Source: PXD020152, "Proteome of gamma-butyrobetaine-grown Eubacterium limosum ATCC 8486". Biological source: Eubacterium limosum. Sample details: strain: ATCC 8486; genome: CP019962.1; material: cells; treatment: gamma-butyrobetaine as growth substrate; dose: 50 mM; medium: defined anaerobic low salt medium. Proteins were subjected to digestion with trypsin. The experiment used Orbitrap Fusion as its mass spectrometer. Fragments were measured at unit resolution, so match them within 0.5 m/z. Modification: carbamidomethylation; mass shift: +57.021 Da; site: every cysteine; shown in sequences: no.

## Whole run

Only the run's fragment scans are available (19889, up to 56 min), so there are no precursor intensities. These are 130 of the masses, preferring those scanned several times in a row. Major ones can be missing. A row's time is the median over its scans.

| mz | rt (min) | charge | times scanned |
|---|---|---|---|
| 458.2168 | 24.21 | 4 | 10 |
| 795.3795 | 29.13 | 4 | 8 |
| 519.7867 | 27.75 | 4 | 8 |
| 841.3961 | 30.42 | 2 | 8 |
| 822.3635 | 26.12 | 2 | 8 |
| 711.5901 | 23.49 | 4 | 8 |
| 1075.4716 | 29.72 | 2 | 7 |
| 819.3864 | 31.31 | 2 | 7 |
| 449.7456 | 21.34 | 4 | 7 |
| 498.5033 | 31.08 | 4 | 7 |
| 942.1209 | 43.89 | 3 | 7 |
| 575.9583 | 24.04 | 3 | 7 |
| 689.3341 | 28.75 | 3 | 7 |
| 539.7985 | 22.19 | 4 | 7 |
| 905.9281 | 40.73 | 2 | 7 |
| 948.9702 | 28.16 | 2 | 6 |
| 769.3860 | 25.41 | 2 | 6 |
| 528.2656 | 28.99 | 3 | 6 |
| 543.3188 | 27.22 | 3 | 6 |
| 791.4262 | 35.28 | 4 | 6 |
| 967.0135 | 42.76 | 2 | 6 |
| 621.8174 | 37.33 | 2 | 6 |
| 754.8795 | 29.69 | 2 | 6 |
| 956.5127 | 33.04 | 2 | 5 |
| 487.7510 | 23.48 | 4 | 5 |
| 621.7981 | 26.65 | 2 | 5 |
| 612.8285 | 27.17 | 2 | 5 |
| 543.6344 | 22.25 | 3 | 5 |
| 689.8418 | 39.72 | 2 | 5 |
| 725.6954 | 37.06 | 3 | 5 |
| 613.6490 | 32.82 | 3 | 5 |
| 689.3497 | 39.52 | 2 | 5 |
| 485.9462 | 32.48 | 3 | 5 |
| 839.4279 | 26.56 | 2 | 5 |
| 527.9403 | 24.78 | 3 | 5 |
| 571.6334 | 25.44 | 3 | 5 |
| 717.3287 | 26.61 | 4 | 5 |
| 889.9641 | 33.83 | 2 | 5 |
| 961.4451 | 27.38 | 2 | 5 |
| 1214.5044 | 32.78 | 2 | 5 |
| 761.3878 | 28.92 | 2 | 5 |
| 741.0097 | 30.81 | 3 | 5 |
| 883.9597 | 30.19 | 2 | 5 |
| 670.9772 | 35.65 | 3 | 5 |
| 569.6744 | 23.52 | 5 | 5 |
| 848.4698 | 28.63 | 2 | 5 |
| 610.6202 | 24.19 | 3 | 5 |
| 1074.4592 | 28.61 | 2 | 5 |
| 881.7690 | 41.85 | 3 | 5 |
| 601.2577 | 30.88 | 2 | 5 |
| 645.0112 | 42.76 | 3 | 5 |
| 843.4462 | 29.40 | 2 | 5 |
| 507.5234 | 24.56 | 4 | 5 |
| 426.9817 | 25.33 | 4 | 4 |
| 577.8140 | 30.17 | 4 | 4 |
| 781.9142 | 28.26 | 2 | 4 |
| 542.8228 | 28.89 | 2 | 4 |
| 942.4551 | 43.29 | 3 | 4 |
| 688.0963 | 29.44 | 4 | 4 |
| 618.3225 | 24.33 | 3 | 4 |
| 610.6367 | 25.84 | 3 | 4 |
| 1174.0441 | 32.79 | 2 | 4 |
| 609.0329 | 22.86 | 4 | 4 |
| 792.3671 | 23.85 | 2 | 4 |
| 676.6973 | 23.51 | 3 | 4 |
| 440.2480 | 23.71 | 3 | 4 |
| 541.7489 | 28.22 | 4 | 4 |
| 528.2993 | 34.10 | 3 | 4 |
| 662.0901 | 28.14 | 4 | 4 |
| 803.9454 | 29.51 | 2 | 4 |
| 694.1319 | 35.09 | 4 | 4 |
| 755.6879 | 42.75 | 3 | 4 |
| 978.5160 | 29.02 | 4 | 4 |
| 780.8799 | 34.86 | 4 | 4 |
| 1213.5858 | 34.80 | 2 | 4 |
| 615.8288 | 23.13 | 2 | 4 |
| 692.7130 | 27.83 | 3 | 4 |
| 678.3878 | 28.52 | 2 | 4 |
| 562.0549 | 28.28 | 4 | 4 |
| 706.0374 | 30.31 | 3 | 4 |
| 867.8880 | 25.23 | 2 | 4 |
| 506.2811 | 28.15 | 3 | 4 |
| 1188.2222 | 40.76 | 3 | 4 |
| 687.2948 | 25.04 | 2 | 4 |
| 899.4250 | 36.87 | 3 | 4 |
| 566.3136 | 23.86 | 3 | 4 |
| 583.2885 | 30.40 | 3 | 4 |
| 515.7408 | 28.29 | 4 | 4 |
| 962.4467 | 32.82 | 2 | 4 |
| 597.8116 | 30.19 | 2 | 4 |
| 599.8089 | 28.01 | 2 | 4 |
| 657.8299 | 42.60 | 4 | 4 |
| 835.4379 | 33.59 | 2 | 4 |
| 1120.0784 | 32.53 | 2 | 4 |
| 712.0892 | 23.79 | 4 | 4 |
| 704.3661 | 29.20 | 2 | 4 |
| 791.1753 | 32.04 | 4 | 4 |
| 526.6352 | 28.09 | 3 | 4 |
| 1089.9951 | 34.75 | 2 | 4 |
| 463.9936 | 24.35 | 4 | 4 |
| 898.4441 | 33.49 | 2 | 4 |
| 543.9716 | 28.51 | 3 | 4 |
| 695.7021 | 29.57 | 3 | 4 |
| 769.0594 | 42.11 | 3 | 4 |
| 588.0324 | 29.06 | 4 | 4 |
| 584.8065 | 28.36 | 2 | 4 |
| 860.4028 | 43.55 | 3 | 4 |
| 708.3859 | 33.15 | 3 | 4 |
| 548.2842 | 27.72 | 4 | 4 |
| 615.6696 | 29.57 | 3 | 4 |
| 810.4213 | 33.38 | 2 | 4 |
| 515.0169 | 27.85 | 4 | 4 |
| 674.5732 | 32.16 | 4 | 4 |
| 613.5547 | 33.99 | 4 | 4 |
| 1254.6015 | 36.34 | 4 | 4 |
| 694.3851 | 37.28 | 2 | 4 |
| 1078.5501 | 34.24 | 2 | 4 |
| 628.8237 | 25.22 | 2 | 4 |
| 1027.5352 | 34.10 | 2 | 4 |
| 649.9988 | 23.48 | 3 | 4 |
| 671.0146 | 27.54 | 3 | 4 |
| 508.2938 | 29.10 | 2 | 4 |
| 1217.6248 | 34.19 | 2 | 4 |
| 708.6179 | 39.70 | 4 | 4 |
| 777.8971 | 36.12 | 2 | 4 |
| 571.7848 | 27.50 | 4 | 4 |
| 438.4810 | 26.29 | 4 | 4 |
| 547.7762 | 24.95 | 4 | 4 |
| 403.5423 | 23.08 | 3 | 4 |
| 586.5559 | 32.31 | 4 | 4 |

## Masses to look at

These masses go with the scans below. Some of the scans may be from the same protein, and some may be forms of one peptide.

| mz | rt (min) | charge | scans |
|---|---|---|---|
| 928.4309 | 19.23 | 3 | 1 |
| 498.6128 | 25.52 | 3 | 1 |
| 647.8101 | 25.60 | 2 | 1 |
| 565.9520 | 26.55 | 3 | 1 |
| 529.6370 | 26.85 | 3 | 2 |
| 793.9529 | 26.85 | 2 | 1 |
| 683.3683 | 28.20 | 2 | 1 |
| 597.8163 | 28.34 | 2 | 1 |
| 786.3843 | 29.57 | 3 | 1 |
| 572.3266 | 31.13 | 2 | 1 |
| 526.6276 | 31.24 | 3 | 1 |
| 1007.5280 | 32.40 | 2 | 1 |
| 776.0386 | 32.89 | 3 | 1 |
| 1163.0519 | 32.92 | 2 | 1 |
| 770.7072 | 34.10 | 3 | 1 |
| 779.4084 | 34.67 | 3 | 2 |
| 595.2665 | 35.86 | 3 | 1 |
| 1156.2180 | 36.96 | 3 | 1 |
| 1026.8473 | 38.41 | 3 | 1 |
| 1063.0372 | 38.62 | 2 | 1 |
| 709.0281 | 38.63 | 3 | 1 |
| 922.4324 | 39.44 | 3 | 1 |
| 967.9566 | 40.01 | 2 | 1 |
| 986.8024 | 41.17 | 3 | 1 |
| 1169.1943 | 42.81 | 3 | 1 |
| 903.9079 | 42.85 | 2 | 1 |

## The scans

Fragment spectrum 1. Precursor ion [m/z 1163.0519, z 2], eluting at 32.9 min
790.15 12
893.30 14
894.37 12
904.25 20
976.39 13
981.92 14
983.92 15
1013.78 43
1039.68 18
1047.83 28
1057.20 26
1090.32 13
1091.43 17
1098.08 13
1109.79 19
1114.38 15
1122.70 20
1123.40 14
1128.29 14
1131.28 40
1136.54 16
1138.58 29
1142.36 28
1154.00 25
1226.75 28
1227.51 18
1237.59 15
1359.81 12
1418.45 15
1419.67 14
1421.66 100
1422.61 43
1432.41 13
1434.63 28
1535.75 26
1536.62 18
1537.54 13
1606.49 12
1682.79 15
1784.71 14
Top candidate: VISGGQTM[+15.9949]NPSTQDFLDEIEK (prob. 0.90)
Interpreted peaks: 1421.66 (y12) | 1013.78 (y18^2) | 1422.61 (y12 iso1) | 1535.75 (y13) | 1057.20 (y19^2) | 1154.00 (prec-18^2) | 1536.62 (y13 iso1) | 1136.54 (y9) | 1682.79 (y14) | 1237.59 (y10)

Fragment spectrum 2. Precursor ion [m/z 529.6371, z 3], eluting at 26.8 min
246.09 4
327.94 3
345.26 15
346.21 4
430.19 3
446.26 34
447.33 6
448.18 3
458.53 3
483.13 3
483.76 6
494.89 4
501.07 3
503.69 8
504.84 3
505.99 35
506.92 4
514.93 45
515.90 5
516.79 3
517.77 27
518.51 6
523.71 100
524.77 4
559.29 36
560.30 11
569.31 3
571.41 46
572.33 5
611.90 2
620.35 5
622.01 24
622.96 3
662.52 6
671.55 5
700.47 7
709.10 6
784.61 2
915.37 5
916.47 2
Top candidate: AVMKPTEGTILTVAR (prob. 0.99)
Interpreted peaks: 523.71 (prec-18^3) | 571.41 (b11^2) | 514.93 (b10^2) | 559.29 (y5) | 505.99 (y14^3 or b10-18^2) | 446.26 (y4) | 622.01 (b12^2) | 345.26 (y3) | 560.30 (y5 iso1) | 447.33 (y4 iso1) | 915.37 (b9) | 671.55 (b13^2) | 246.09 (y2) | 430.19 (b4) | 916.47 (b9 iso1)

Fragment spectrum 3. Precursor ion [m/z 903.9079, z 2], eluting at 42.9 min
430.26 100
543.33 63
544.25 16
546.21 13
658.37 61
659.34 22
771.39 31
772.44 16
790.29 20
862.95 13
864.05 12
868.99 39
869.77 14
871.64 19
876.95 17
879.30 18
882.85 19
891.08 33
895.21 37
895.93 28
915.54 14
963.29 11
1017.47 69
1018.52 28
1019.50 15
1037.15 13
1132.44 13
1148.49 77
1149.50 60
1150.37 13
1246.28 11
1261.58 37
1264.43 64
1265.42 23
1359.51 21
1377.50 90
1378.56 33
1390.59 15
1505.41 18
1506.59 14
Top candidate: WDDELMDMLDLPWK (prob. 0.99)
Interpreted peaks: 430.26 (y3) | 1377.50 (b11) | 1148.49 (y9) | 1017.47 (y8) | 1264.43 (b10) | 543.33 (y4) | 658.37 (y5) | 1261.58 (y10) | 895.21 (prec-18^2) | 1378.56 (b11 iso1) | 771.39 (y6) | 1018.52 (y8 iso1) | 1265.42 (b10 iso1) | 1359.51 (b11-18) | 790.29 (b6) | 772.44 (y6 iso1) | 544.25 (y4 iso1) | 1390.59 (y11) | 546.21 (b4)

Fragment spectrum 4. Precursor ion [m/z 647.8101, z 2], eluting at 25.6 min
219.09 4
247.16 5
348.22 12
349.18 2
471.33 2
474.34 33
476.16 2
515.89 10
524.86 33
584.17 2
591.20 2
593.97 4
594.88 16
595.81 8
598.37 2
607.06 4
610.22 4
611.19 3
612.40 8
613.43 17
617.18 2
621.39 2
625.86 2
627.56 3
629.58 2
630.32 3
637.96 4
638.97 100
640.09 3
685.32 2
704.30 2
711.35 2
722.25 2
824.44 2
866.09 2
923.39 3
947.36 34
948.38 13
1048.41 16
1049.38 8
Top candidate: VFTPQMDEATR (prob. 0.99)
Interpreted peaks: 638.97 (prec-18^2) | 947.36 (y8) | 474.34 (y8^2) | 524.86 (y9^2) | 1048.41 (y9) | 348.22 (b3) | 515.89 (y9-18^2) | 1049.38 (y9 iso1) | 247.16 (b2) | 219.09 (a2) | 598.37 (y10^2)

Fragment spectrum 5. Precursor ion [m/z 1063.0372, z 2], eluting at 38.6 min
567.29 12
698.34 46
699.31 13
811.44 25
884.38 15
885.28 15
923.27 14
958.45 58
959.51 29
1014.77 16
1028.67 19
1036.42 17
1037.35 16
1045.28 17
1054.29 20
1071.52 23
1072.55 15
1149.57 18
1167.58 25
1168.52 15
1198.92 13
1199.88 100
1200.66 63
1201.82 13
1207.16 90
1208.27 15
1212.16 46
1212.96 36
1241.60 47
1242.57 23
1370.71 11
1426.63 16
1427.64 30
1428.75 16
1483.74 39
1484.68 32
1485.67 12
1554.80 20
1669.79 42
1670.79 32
Top candidate: EAGVVDAGGQGLIFIMEGAYK (prob. 0.99)
Interpreted peaks: 958.45 (y8) | 1241.60 (y11) | 698.34 (y6) | 1669.79 (y16) | 1483.74 (y14) | 1484.68 (y14 iso1) | 1670.79 (y16 iso1) | 1427.64 (b15) | 959.51 (y8 iso1) | 1167.58 (b13) | 811.44 (y7) | 1242.57 (y11 iso1) | 1071.52 (y9) | 1554.80 (y15) | 1054.29 (prec-18^2) | 1149.57 (b13-18) | 1036.42 (b12-18) | 1428.75 (b15 iso1) | 1426.63 (y13) | 1072.55 (y9 iso1) | 884.38 (b10) | 1168.52 (b13 iso1) | 699.31 (b8) | 567.29 (y5)

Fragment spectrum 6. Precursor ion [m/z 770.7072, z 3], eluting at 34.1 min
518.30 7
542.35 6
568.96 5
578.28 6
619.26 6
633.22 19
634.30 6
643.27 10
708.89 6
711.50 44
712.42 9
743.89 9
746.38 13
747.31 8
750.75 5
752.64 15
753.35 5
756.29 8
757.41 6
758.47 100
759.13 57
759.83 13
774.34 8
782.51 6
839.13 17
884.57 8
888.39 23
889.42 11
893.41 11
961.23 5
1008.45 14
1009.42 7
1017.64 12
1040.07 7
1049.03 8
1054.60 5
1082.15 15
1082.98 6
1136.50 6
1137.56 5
Top candidate: VISGGQTMNPSTQDFLDEIEK at M+1 (prob. 0.99)
Interpreted peaks: 711.50 (y12^2) | 888.39 (b9) | 633.22 (y5) | 839.13 (b16^2) | 1082.15 (b20^2) | 1008.45 (y8) | 759.83 (y13-17^2 or y13-18^2) | 746.38 (y6) | 1017.64 (b19^2) | 889.42 (b9 iso1) | 893.41 (y7) | 643.27 (b7) | 884.57 (y15^2) | 756.29 (b8-18) | 747.31 (y6 iso1) | 774.34 (b8) | 1049.03 (y19^2) | 1009.42 (y8 iso1) | 518.30 (y4) | 1040.07 (y19-18^2) | 578.28 (b12-18^2) | 782.51 (b15^2) | 708.89 (b14^2) | 1136.50 (y9) | 634.30 (y5 iso1) | 619.26 (y10^2) | 542.35 (b6) | 1137.56 (y9 iso1) | 568.96 (y9^2)

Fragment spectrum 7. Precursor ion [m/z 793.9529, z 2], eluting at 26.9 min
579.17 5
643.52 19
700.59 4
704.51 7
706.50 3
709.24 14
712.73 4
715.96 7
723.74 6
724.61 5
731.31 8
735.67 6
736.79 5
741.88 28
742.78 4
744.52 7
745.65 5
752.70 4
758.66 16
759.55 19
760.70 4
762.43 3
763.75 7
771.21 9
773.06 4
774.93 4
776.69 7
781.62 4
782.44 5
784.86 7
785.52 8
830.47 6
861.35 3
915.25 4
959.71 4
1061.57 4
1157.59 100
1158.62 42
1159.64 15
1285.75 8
Top candidate: AVMKPTEGTILTVAR (prob. 0.99)
Interpreted peaks: 1157.59 (y11) | 1158.62 (y11 iso1) | 643.52 (y12^2) | 758.66 (y14^2) | 709.24 (y13^2) | 1285.75 (y12) | 830.47 (y8) | 959.71 (y9) | 915.25 (b9)

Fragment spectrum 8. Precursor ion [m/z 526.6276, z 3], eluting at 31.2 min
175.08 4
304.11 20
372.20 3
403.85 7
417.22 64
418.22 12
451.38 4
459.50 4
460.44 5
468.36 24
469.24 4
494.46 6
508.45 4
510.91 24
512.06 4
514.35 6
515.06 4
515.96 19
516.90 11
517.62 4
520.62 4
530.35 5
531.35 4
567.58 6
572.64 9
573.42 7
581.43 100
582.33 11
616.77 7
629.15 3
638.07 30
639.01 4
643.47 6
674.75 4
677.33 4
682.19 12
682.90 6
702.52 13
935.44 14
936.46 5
Top candidate: QHIQGLEEILIER (prob. 0.99)
Interpreted peaks: 581.43 (b10^2) | 417.22 (y3) | 638.07 (b11^2) | 468.36 (b8^2) | 304.11 (y2) | 515.96 (b9-18^2) | 935.44 (b8) | 702.52 (b12^2) | 418.22 (y3 iso1) | 572.64 (b10-18^2 or b10-17^2) | 403.85 (b7^2) | 643.47 (y5) | 530.35 (y4) | 936.46 (b8 iso1) | 175.08 (y1) | 677.33 (b6) | 451.38 (y7^2)

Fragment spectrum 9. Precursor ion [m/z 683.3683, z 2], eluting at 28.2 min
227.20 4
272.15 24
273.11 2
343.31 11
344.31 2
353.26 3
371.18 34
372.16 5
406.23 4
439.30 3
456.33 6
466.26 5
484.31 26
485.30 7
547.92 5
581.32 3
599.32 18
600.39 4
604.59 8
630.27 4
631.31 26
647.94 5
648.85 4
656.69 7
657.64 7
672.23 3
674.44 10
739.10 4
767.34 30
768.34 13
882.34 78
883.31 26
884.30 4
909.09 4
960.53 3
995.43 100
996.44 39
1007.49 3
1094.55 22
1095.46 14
Top candidate: TGLVIDPTYSATK (prob. 0.99)
Interpreted peaks: 995.43 (y9) | 882.34 (y8) | 996.44 (y9 iso1) | 371.18 (b4) | 767.34 (y7) | 883.31 (y8 iso1) | 484.31 (b5) | 272.15 (b3) | 1094.55 (y10) | 599.32 (b6) | 1095.46 (y10 iso1) | 768.34 (y7 iso1) | 343.31 (a4) | 674.44 (prec-18^2) | 485.30 (b5 iso1) | 456.33 (a5) | 466.26 (b5-18) | 372.16 (b4 iso1) | 547.92 (y10^2) | 600.39 (b6 iso1) | 406.23 (y4) | 581.32 (b6-18) | 353.26 (b4-18) | 960.53 (b9)

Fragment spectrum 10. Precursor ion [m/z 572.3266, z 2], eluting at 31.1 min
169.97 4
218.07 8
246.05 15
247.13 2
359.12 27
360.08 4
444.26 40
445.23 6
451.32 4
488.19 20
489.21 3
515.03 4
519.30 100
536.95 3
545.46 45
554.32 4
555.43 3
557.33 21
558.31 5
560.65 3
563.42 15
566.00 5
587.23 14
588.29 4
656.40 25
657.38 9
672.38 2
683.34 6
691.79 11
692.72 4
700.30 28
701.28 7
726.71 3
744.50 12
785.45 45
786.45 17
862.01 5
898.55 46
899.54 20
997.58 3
Top candidate: NMLEVIPTVK (prob. 0.99)
Interpreted peaks: 898.55 (y8) | 785.45 (y7) | 444.26 (y4) | 700.30 (b6) | 359.12 (b3) | 656.40 (y6) | 557.33 (y5) | 899.54 (y8 iso1) | 488.19 (b4) | 786.45 (y7 iso1) | 246.05 (b2 or y2) | 563.42 (prec-18^2) | 587.23 (b5) | 657.38 (y6 iso1) | 218.07 (a2) | 701.28 (b6 iso1) | 683.34 (b6-17) | 445.23 (y4 iso1) | 558.31 (y5 iso1) | 360.08 (b3 iso1) | 588.29 (b5 iso1) | 997.58 (b9) | 489.21 (b4 iso1) | 672.38 (a6)

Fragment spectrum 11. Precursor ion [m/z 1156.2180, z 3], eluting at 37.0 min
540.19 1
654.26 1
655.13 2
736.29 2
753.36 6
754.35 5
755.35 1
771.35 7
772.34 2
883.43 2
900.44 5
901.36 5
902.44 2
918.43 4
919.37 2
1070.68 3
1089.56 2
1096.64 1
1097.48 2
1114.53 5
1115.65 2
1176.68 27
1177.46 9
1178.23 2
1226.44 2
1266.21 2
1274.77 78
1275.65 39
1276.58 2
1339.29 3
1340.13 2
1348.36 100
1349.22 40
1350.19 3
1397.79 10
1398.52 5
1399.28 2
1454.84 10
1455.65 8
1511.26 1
Top candidate: TVDELNVFPVPDGDTGTNMSLTFSHSVSELEK at M+1 (prob. 0.90)
Interpreted peaks: 1348.36 (y25^2) | 1274.77 (y24^2) | 1176.68 (y22^2) | 1454.84 (y27^2) | 1397.79 (y26^2) | 771.35 (b7) | 753.36 (b7-18) | 900.44 (b8-18) | 1114.53 (b10) | 918.43 (b8) | 1070.68 (y20^2) | 1339.29 (y25-18^2) | 1115.65 (b10 iso1) | 772.34 (b7 iso1) | 919.37 (b8 iso1)

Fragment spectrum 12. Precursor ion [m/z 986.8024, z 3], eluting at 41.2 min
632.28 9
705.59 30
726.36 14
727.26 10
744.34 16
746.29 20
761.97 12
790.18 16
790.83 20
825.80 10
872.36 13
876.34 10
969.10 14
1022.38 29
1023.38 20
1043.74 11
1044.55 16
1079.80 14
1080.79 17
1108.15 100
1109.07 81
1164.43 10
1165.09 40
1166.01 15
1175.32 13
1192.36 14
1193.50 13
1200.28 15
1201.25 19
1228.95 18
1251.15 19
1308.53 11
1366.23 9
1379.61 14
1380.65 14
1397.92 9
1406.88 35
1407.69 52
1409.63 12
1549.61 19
Top candidate: DIETTALGACYLAGLGCGIFENEDQIK (prob. 0.99)
Interpreted peaks: 1108.15 (y20^2) | 1406.88 (b26^2) | 1022.38 (y8) | 790.83 (y14^2) | 746.29 (y6) | 1023.38 (y8 iso1) | 1549.61 (b15) | 1228.95 (b23^2) | 744.34 (b7) | 1200.28 (y22^2) | 969.10 (b19^2) | 1079.80 (y19^2) | 1379.61 (b13) | 726.36 (b7-18) | 1192.36 (y10) | 1380.65 (b13 iso1) | 872.36 (b9) | 1409.63 (y12) | 761.97 (y13^2) | 1308.53 (b12) | 825.80 (y15^2) | 1164.43 (y21^2 or b22^2) | 632.28 (y5)

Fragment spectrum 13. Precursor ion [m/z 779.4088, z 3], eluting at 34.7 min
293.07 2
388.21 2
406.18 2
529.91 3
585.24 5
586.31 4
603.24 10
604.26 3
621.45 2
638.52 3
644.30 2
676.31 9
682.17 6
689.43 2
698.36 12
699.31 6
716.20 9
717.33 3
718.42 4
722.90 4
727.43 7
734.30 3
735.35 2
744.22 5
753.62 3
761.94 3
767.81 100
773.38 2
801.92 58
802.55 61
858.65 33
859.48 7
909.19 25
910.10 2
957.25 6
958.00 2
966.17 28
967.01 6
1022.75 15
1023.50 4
Top candidate: EYLNTIGDCVLVIKDDDIIK (prob. 0.99)
Interpreted peaks: 801.92 (y14^2) | 858.65 (y15^2) | 966.17 (y17^2) | 909.19 (y16^2) | 1022.75 (y18^2) | 603.24 (y5) | 676.31 (y18-18^3) | 716.20 (y12^2) | 585.24 (y5-18) | 718.42 (y6) | 529.91 (y9^2) | 734.30 (b6) | 388.21 (b3-18) | 621.45 (b5) | 406.18 (b3) | 293.07 (b2)

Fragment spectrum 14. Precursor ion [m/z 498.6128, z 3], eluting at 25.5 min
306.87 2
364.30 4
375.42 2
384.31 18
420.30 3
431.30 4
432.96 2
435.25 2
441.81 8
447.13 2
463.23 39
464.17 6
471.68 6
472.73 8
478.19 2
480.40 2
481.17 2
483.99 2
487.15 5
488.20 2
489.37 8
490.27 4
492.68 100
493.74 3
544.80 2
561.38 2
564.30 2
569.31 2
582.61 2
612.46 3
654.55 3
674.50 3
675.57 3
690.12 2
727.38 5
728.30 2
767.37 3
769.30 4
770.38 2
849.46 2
Relative to scan 9, this peptide measures about 128.09 Da heavier. Shared peaks include that scan's y7. Moved by the same mass: scan 9's b5 to 612.46 (b6 here), b6 to 727.38 (b7 here).
Top candidate: KTGLVIDPTYSATK (prob. 0.90)
Interpreted peaks: 492.68 (prec-18^3) | 463.23 (b9^2) | 384.31 (y7^2) | 489.37 (y9-18^2) | 441.81 (y8^2) | 727.38 (b7) | 364.30 (b7^2) | 612.46 (b6) | 767.37 (y7) | 728.30 (b7 iso1)

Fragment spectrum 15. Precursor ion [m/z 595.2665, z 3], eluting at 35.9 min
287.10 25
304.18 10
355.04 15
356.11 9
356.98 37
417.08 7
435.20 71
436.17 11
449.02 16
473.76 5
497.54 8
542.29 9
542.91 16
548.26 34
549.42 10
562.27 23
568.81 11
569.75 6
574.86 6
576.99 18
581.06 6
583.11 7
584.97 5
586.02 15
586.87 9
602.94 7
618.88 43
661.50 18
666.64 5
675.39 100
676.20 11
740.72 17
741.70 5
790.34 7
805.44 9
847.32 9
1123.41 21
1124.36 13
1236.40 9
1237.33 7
Top candidate: IECAEEDFELLMER (prob. 0.99)
Interpreted peaks: 675.39 (b11^2) | 435.20 (y3) | 618.88 (b10^2) | 548.26 (y4) | 287.10 (y2-17) | 562.27 (b9^2) | 1123.41 (b9) | 661.50 (y5) | 740.72 (b12^2) | 1124.36 (b9 iso1) | 436.17 (y3 iso1) | 549.42 (y4 iso1) | 304.18 (y2) | 805.44 (b13^2) | 1236.40 (b10) | 847.32 (b7) | 497.54 (b8^2) | 1237.33 (b10 iso1) | 790.34 (y6)

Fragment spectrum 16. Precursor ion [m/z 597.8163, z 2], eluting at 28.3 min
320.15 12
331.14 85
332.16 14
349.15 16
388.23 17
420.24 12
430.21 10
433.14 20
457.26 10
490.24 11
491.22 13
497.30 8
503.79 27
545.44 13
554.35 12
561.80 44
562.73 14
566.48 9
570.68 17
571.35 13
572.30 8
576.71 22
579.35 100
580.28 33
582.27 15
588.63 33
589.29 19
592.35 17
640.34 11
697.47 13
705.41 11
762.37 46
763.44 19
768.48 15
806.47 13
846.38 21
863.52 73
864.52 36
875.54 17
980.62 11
Top candidate: GMMIGITAATTK (prob. 0.99)
Interpreted peaks: 331.14 (y3-18) | 762.37 (y8) | 588.63 (prec-18^2) | 503.79 (y10^2) | 846.38 (b9) | 433.14 (b4) | 763.44 (y8 iso1) | 592.35 (y6) | 875.54 (y9) | 349.15 (y3) | 491.22 (y5) | 420.24 (y4) | 320.15 (b3) | 705.41 (y7) | 490.24 (b5)

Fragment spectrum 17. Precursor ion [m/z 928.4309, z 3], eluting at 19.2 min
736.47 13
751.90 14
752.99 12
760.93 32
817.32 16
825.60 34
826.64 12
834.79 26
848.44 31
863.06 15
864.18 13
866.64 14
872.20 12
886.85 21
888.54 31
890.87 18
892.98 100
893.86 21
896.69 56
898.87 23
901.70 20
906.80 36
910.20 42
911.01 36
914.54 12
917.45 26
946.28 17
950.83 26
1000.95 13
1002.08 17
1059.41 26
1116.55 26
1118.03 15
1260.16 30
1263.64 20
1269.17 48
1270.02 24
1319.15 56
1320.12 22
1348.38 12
Top candidate: FVDDSNMRPEDITFGYCTEFIVK (prob. 0.90)
Interpreted peaks: 896.69 (y7) | 1269.17 (y21^2) | 910.20 (y15^2) | 825.60 (b14-18^2) | 760.93 (b13^2) | 1059.41 (y8) | 834.79 (b14^2) | 1116.55 (y9) | 1263.64 (y10) | 863.06 (b15^2) | 751.90 (b13-18^2) | 736.47 (y6)

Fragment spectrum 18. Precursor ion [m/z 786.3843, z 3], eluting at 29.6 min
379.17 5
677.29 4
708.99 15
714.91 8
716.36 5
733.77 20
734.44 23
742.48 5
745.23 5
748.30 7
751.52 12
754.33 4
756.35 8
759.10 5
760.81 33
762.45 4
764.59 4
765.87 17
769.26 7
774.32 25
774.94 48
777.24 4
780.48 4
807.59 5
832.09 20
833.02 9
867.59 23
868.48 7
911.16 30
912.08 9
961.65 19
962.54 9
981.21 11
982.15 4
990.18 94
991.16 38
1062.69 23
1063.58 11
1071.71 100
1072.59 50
Top candidate: NTYGTSAVPLMFTGDKAPETEK (prob. 0.90)
Interpreted peaks: 1071.71 (y20^2) | 990.18 (y19^2) | 911.16 (y17^2) | 867.59 (y16^2) | 1062.69 (y20-18^2) | 832.09 (y15^2) | 733.77 (y13^2) | 961.65 (y18^2) | 981.21 (y19-18^2) | 714.91 (y20^3) | 769.26 (b15-18^2) | 379.17 (b3) | 780.48 (prec-18^3)

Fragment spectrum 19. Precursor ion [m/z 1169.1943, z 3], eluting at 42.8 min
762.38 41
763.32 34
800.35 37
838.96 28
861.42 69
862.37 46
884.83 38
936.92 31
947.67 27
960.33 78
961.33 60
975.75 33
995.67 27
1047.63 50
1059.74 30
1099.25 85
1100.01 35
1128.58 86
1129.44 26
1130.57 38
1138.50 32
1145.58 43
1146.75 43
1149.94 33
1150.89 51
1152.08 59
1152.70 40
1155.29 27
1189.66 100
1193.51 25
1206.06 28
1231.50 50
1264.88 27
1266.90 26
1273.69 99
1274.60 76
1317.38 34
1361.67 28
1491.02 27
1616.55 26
Top candidate: MVDADSELVSVYYGSDVAEDDAEALVEDLEEK (prob. 0.60); alternatively anything else (prob. 0.40)
Interpreted peaks: 1273.69 (y23^2) | 1128.58 (b11-18) | 1099.25 (y20^2) | 960.33 (b9) | 861.42 (y7 or b8) | 961.33 (b9 iso1) | 1231.50 (b23^2) | 1047.63 (b10) | 1146.75 (b11) | 762.38 (y6) | 1264.88 (y23-18^2) | 1266.90 (b24^2) | 1129.44 (b11-18 iso1) | 1616.55 (b15)

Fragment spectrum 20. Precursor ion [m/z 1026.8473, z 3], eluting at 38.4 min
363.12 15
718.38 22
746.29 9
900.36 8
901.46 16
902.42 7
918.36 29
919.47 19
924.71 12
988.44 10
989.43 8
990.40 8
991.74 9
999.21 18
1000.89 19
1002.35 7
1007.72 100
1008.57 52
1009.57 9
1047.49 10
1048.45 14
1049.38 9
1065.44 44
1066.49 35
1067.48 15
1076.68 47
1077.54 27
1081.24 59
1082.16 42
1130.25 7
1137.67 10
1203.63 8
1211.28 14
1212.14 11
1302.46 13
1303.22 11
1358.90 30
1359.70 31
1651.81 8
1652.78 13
Top candidate: TNAEEIFLFPNNSNIIMAANQAQAISEK (prob. 0.90)
Interpreted peaks: 1007.72 (y19^2) | 1081.24 (y20^2) | 1065.44 (b9) | 1066.49 (b9 iso1) | 1358.90 (b25^2) | 918.36 (b8) | 919.47 (b8 iso1) | 901.46 (b8-17) | 363.12 (y3) | 1048.45 (b9-17) | 1211.28 (y22^2) | 1302.46 (b24^2) | 988.44 (y9) | 1137.67 (y21^2) | 1047.49 (b9-18) | 746.29 (y7) | 1049.38 (b9-17 iso1) | 989.43 (y9 iso1) | 1130.25 (y11) | 902.42 (b8-17 iso1)

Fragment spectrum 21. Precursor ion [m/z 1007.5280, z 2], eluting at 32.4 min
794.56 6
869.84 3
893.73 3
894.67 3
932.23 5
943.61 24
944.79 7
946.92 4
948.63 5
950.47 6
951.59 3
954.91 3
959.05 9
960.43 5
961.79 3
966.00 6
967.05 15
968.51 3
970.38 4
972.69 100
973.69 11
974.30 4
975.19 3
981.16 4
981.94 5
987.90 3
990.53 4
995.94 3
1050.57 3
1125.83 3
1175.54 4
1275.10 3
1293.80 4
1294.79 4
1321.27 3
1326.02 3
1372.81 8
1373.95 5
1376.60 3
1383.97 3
Top candidate: GAPNACAPIIVGVGVGGTFEK (prob. 0.90)
Interpreted peaks: 943.61 (y19^2) | 1372.81 (y14) | 950.47 (y10) | 794.56 (y8) | 1373.95 (y14 iso1) | 948.63 (b10-17) | 951.59 (y10 iso1)

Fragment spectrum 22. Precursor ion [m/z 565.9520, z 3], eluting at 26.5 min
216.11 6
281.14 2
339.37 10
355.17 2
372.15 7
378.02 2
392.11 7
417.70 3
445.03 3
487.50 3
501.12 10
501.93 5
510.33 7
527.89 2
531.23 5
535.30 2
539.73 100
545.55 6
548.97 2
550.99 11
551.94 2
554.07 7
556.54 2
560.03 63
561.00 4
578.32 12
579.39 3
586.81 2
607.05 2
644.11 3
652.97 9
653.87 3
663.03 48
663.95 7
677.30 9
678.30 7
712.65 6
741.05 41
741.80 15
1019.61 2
Top candidate: NTGVPVHNSIVWGCR (prob. 0.90)
Interpreted peaks: 663.03 (y11^2) | 741.05 (y13^2) | 578.32 (y4) | 550.99 (b11-18^2) | 339.37 (y5^2) | 501.12 (b10-18^2) | 677.30 (y5) | 652.97 (b12^2) | 510.33 (b10^2) | 372.15 (b4) | 392.11 (y3) | 216.11 (b2) | 579.39 (y4 iso1) | 355.17 (b4-17) | 1019.61 (b10)

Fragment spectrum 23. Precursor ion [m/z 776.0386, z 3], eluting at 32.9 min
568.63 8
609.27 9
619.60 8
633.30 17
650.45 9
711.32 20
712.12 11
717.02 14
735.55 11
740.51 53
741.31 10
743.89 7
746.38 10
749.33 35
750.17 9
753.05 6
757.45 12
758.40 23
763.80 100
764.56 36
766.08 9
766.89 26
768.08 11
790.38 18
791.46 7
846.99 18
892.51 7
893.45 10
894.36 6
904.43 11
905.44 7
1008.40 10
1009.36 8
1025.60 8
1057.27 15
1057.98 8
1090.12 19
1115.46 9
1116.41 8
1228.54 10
Top candidate: VISGGQTM[+15.9949]NPSTQDFLDEIEK at M+1 (prob. 0.99)
Interpreted peaks: 711.32 (y12^2) | 1090.12 (b20^2) | 846.99 (b16^2) | 790.38 (b8) | 633.30 (y5) | 1057.27 (y19^2) | 717.02 (b14^2) | 904.43 (b9) | 893.45 (y7) | 746.38 (y6) | 1008.40 (y8) | 650.45 (b13-18^2) | 1025.60 (b19^2) | 619.60 (y10^2) | 892.51 (y15^2) | 791.46 (b8 iso1) | 905.44 (b9 iso1) | 894.36 (y7 iso1)

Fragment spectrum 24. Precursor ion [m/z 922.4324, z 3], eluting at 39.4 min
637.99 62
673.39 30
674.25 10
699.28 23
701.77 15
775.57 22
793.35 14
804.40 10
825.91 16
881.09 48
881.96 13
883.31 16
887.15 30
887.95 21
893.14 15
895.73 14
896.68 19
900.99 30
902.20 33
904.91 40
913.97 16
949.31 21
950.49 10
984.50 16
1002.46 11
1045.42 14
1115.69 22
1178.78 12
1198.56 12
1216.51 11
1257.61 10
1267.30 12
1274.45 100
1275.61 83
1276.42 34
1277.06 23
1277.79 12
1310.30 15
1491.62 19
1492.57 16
Top candidate: TIPQCVTAMLTFQPEVDWEENEK (prob. 0.90)
Interpreted peaks: 1274.45 (y10) | 1275.61 (y10 iso1) | 637.99 (y10^2) | 673.39 (b12-18^2) | 699.28 (b6) | 775.57 (y12^2) | 949.31 (y7) | 1491.62 (b13) | 825.91 (y13^2) | 1492.57 (b13 iso1) | 701.77 (y11^2) | 1310.30 (b22^2) | 1198.56 (b11-18) | 1002.46 (b9) | 1216.51 (b11) | 950.49 (y7 iso1)

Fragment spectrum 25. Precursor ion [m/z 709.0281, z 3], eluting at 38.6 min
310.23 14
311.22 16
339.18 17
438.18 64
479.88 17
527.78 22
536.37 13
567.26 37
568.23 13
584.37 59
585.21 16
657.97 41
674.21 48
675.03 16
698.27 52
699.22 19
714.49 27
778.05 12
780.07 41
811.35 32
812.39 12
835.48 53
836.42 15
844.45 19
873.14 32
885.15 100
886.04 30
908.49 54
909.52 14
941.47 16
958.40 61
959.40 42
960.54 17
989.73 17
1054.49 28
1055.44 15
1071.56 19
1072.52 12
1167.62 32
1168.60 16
Same neutral mass as scan 5, at another charge and at about the same time. The peaks in common include that scan's b13, y5, y6, y7, y8 and y9.
Top candidate: EAGVVDAGGQGLIFIMEGAYK (prob. 0.99)
Interpreted peaks: 885.15 (y17^2) | 438.18 (y4) | 958.40 (y8) | 584.37 (b13^2) | 908.49 (b19^2) | 835.48 (y16^2) | 698.27 (y6) | 959.40 (y8 iso1) | 780.07 (b16^2) | 657.97 (b14^2) | 567.26 (y5) | 873.14 (b18^2) | 811.35 (y7) | 1167.62 (b13) | 1054.49 (b12) | 714.49 (b15^2) | 527.78 (b12^2) | 1071.56 (y9) | 844.45 (b17^2) | 339.18 (b4-18) | 479.88 (y8^2) | 1168.60 (b13 iso1) | 941.47 (b11) | 1055.44 (b12 iso1) | 310.23 (y2) | 536.37 (y9^2) | 568.23 (y5 iso1) | 812.39 (y7 iso1) | 778.05 (y15^2) | 1072.52 (y9 iso1)

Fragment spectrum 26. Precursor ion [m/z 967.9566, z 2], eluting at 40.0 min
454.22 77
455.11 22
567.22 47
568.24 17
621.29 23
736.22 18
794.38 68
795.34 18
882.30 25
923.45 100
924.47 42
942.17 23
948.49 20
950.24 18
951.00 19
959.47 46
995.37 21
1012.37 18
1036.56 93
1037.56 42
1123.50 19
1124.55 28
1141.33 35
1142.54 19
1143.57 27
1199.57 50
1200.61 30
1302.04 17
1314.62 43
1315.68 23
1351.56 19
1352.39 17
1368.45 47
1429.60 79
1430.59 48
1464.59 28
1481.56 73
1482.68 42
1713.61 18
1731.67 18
Top candidate: YDNLDDYLENIISYGK (prob. 0.99)
Interpreted peaks: 923.45 (y8) | 1036.56 (y9) | 1429.60 (y12) | 454.22 (y4) | 1481.56 (b12) | 794.38 (y7) | 1199.57 (y10) | 1430.59 (y12 iso1) | 567.22 (y5) | 1368.45 (b11) | 1314.62 (y11) | 924.47 (y8 iso1) | 1037.56 (y9 iso1) | 1482.68 (b12 iso1) | 1141.33 (b9) | 1200.61 (y10 iso1) | 1464.59 (b12-17) | 882.30 (b7-17) | 1315.68 (y11 iso1) | 621.29 (b5) | 455.11 (y4 iso1) | 995.37 (b8-17) | 1351.56 (b11-17) | 1123.50 (b9-18) | 1731.67 (b14) | 1713.61 (b14-18) | 736.22 (b6) | 1012.37 (b8) | 795.34 (y7 iso1) | 568.24 (y5 iso1) | 1352.39 (b11-17 iso1)

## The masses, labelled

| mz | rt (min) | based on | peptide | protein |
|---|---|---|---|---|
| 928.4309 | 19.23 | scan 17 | FVDDSNMRPEDITFGYCTEFIVK | Dihydroxyacetone kinase (A0AAC9QUE5) |
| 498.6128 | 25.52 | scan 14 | KTGLVIDPTYSATK | glpK |
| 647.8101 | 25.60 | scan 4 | VFTPQMDEATR | glpK |
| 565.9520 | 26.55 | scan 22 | NTGVPVHNSIVWGCR | glpK |
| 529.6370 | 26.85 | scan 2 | AVMKPTEGTILTVAR | Dihydroxyacetone kinase (A0AAC9QUE5) |
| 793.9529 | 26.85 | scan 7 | AVMKPTEGTILTVAR | Dihydroxyacetone kinase (A0AAC9QUE5) |
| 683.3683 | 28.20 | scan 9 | TGLVIDPTYSATK | glpK |
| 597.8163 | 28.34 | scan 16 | GMMIGITAATTK | glpK |
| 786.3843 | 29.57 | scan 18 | NTYGTSAVPLMFTGDKAPETEK | glpK |
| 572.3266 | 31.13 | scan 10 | NMLEVIPTVK | Dihydroxyacetone kinase (A0AAC9QUE5) |
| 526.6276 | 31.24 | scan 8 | QHIQGLEEILIER | Fumarate hydratase (A0ABT5UM97) |
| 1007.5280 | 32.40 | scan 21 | GAPNACAPIIVGVGVGGTFEK | Fumarate hydratase (A0ABT5UM97) |
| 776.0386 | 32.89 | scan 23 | VISGGQTM[+15.9949]NPSTQDFLDEIEK at M+1 | Dihydroxyacetone kinase (A0AAC9QUE5) |
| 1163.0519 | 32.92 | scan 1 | VISGGQTM[+15.9949]NPSTQDFLDEIEK | Dihydroxyacetone kinase (A0AAC9QUE5) |
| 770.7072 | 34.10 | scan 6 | VISGGQTMNPSTQDFLDEIEK at M+1 | Dihydroxyacetone kinase (A0AAC9QUE5) |
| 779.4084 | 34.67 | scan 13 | EYLNTIGDCVLVIKDDDIIK | Dihydroxyacetone kinase (A0AAC9QUE5) |
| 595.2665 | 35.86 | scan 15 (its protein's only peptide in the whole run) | IECAEEDFELLMER | TIGR00268 family protein (A0AAC9QRQ3) (rests on one peptide) |
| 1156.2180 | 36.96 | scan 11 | TVDELNVFPVPDGDTGTNMSLTFSHSVSELEK at M+1 | Dihydroxyacetone kinase (A0AAC9QUE5) |
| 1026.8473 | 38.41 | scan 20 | TNAEEIFLFPNNSNIIMAANQAQAISEK | Dihydroxyacetone kinase (A0AAC9QUE5) |
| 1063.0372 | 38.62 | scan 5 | EAGVVDAGGQGLIFIMEGAYK | Dihydroxyacetone kinase (A0AAC9QUE5) |
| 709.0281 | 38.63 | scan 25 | EAGVVDAGGQGLIFIMEGAYK | Dihydroxyacetone kinase (A0AAC9QUE5) |
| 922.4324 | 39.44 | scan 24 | TIPQCVTAMLTFQPEVDWEENEK | Dihydroxyacetone kinase (A0AAC9QUE5) |
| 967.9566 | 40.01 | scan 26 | YDNLDDYLENIISYGK | Dihydroxyacetone kinase (A0AAC9QUE5) |
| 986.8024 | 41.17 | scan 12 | DIETTALGACYLAGLGCGIFENEDQIK | glpK |
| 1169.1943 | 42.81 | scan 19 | MVDADSELVSVYYGSDVAEDDAEALVEDLEEK (uncertain) | Dihydroxyacetone kinase (A0AAC9QUE5), if the peptide is right |
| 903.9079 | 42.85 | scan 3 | WDDELMDMLDLPWK | glpK |

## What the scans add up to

- Scans 1, 2, 5, 6, 7, 10, 11, 13, 17, 20, 23, 24, 25 and 26: 10 peptides of Dihydroxyacetone kinase (B2M23_10075, A0AAC9QUE5). These scans cover residues 28-59, 124-138, 151-166, 181-201, 222-244, 256-275, 347-395 and 404-436 of its 539 residues. Scan 19 may belong here too.
- Scans 3, 4, 9, 12, 14, 16, 18 and 22: 8 peptides of Glycerol kinase (glpK, A0AAC9QXC0). These scans cover residues 91-105, 126-139, 198-211, 261-282, 359-370, 432-458 and 466-476 of its 494 residues.
- Scans 8 and 21: 2 peptides of Fumarate hydratase (PTZ04_02100, A0ABT5UM97). These scans cover residues 178-198 and 218-230 of its 280 residues.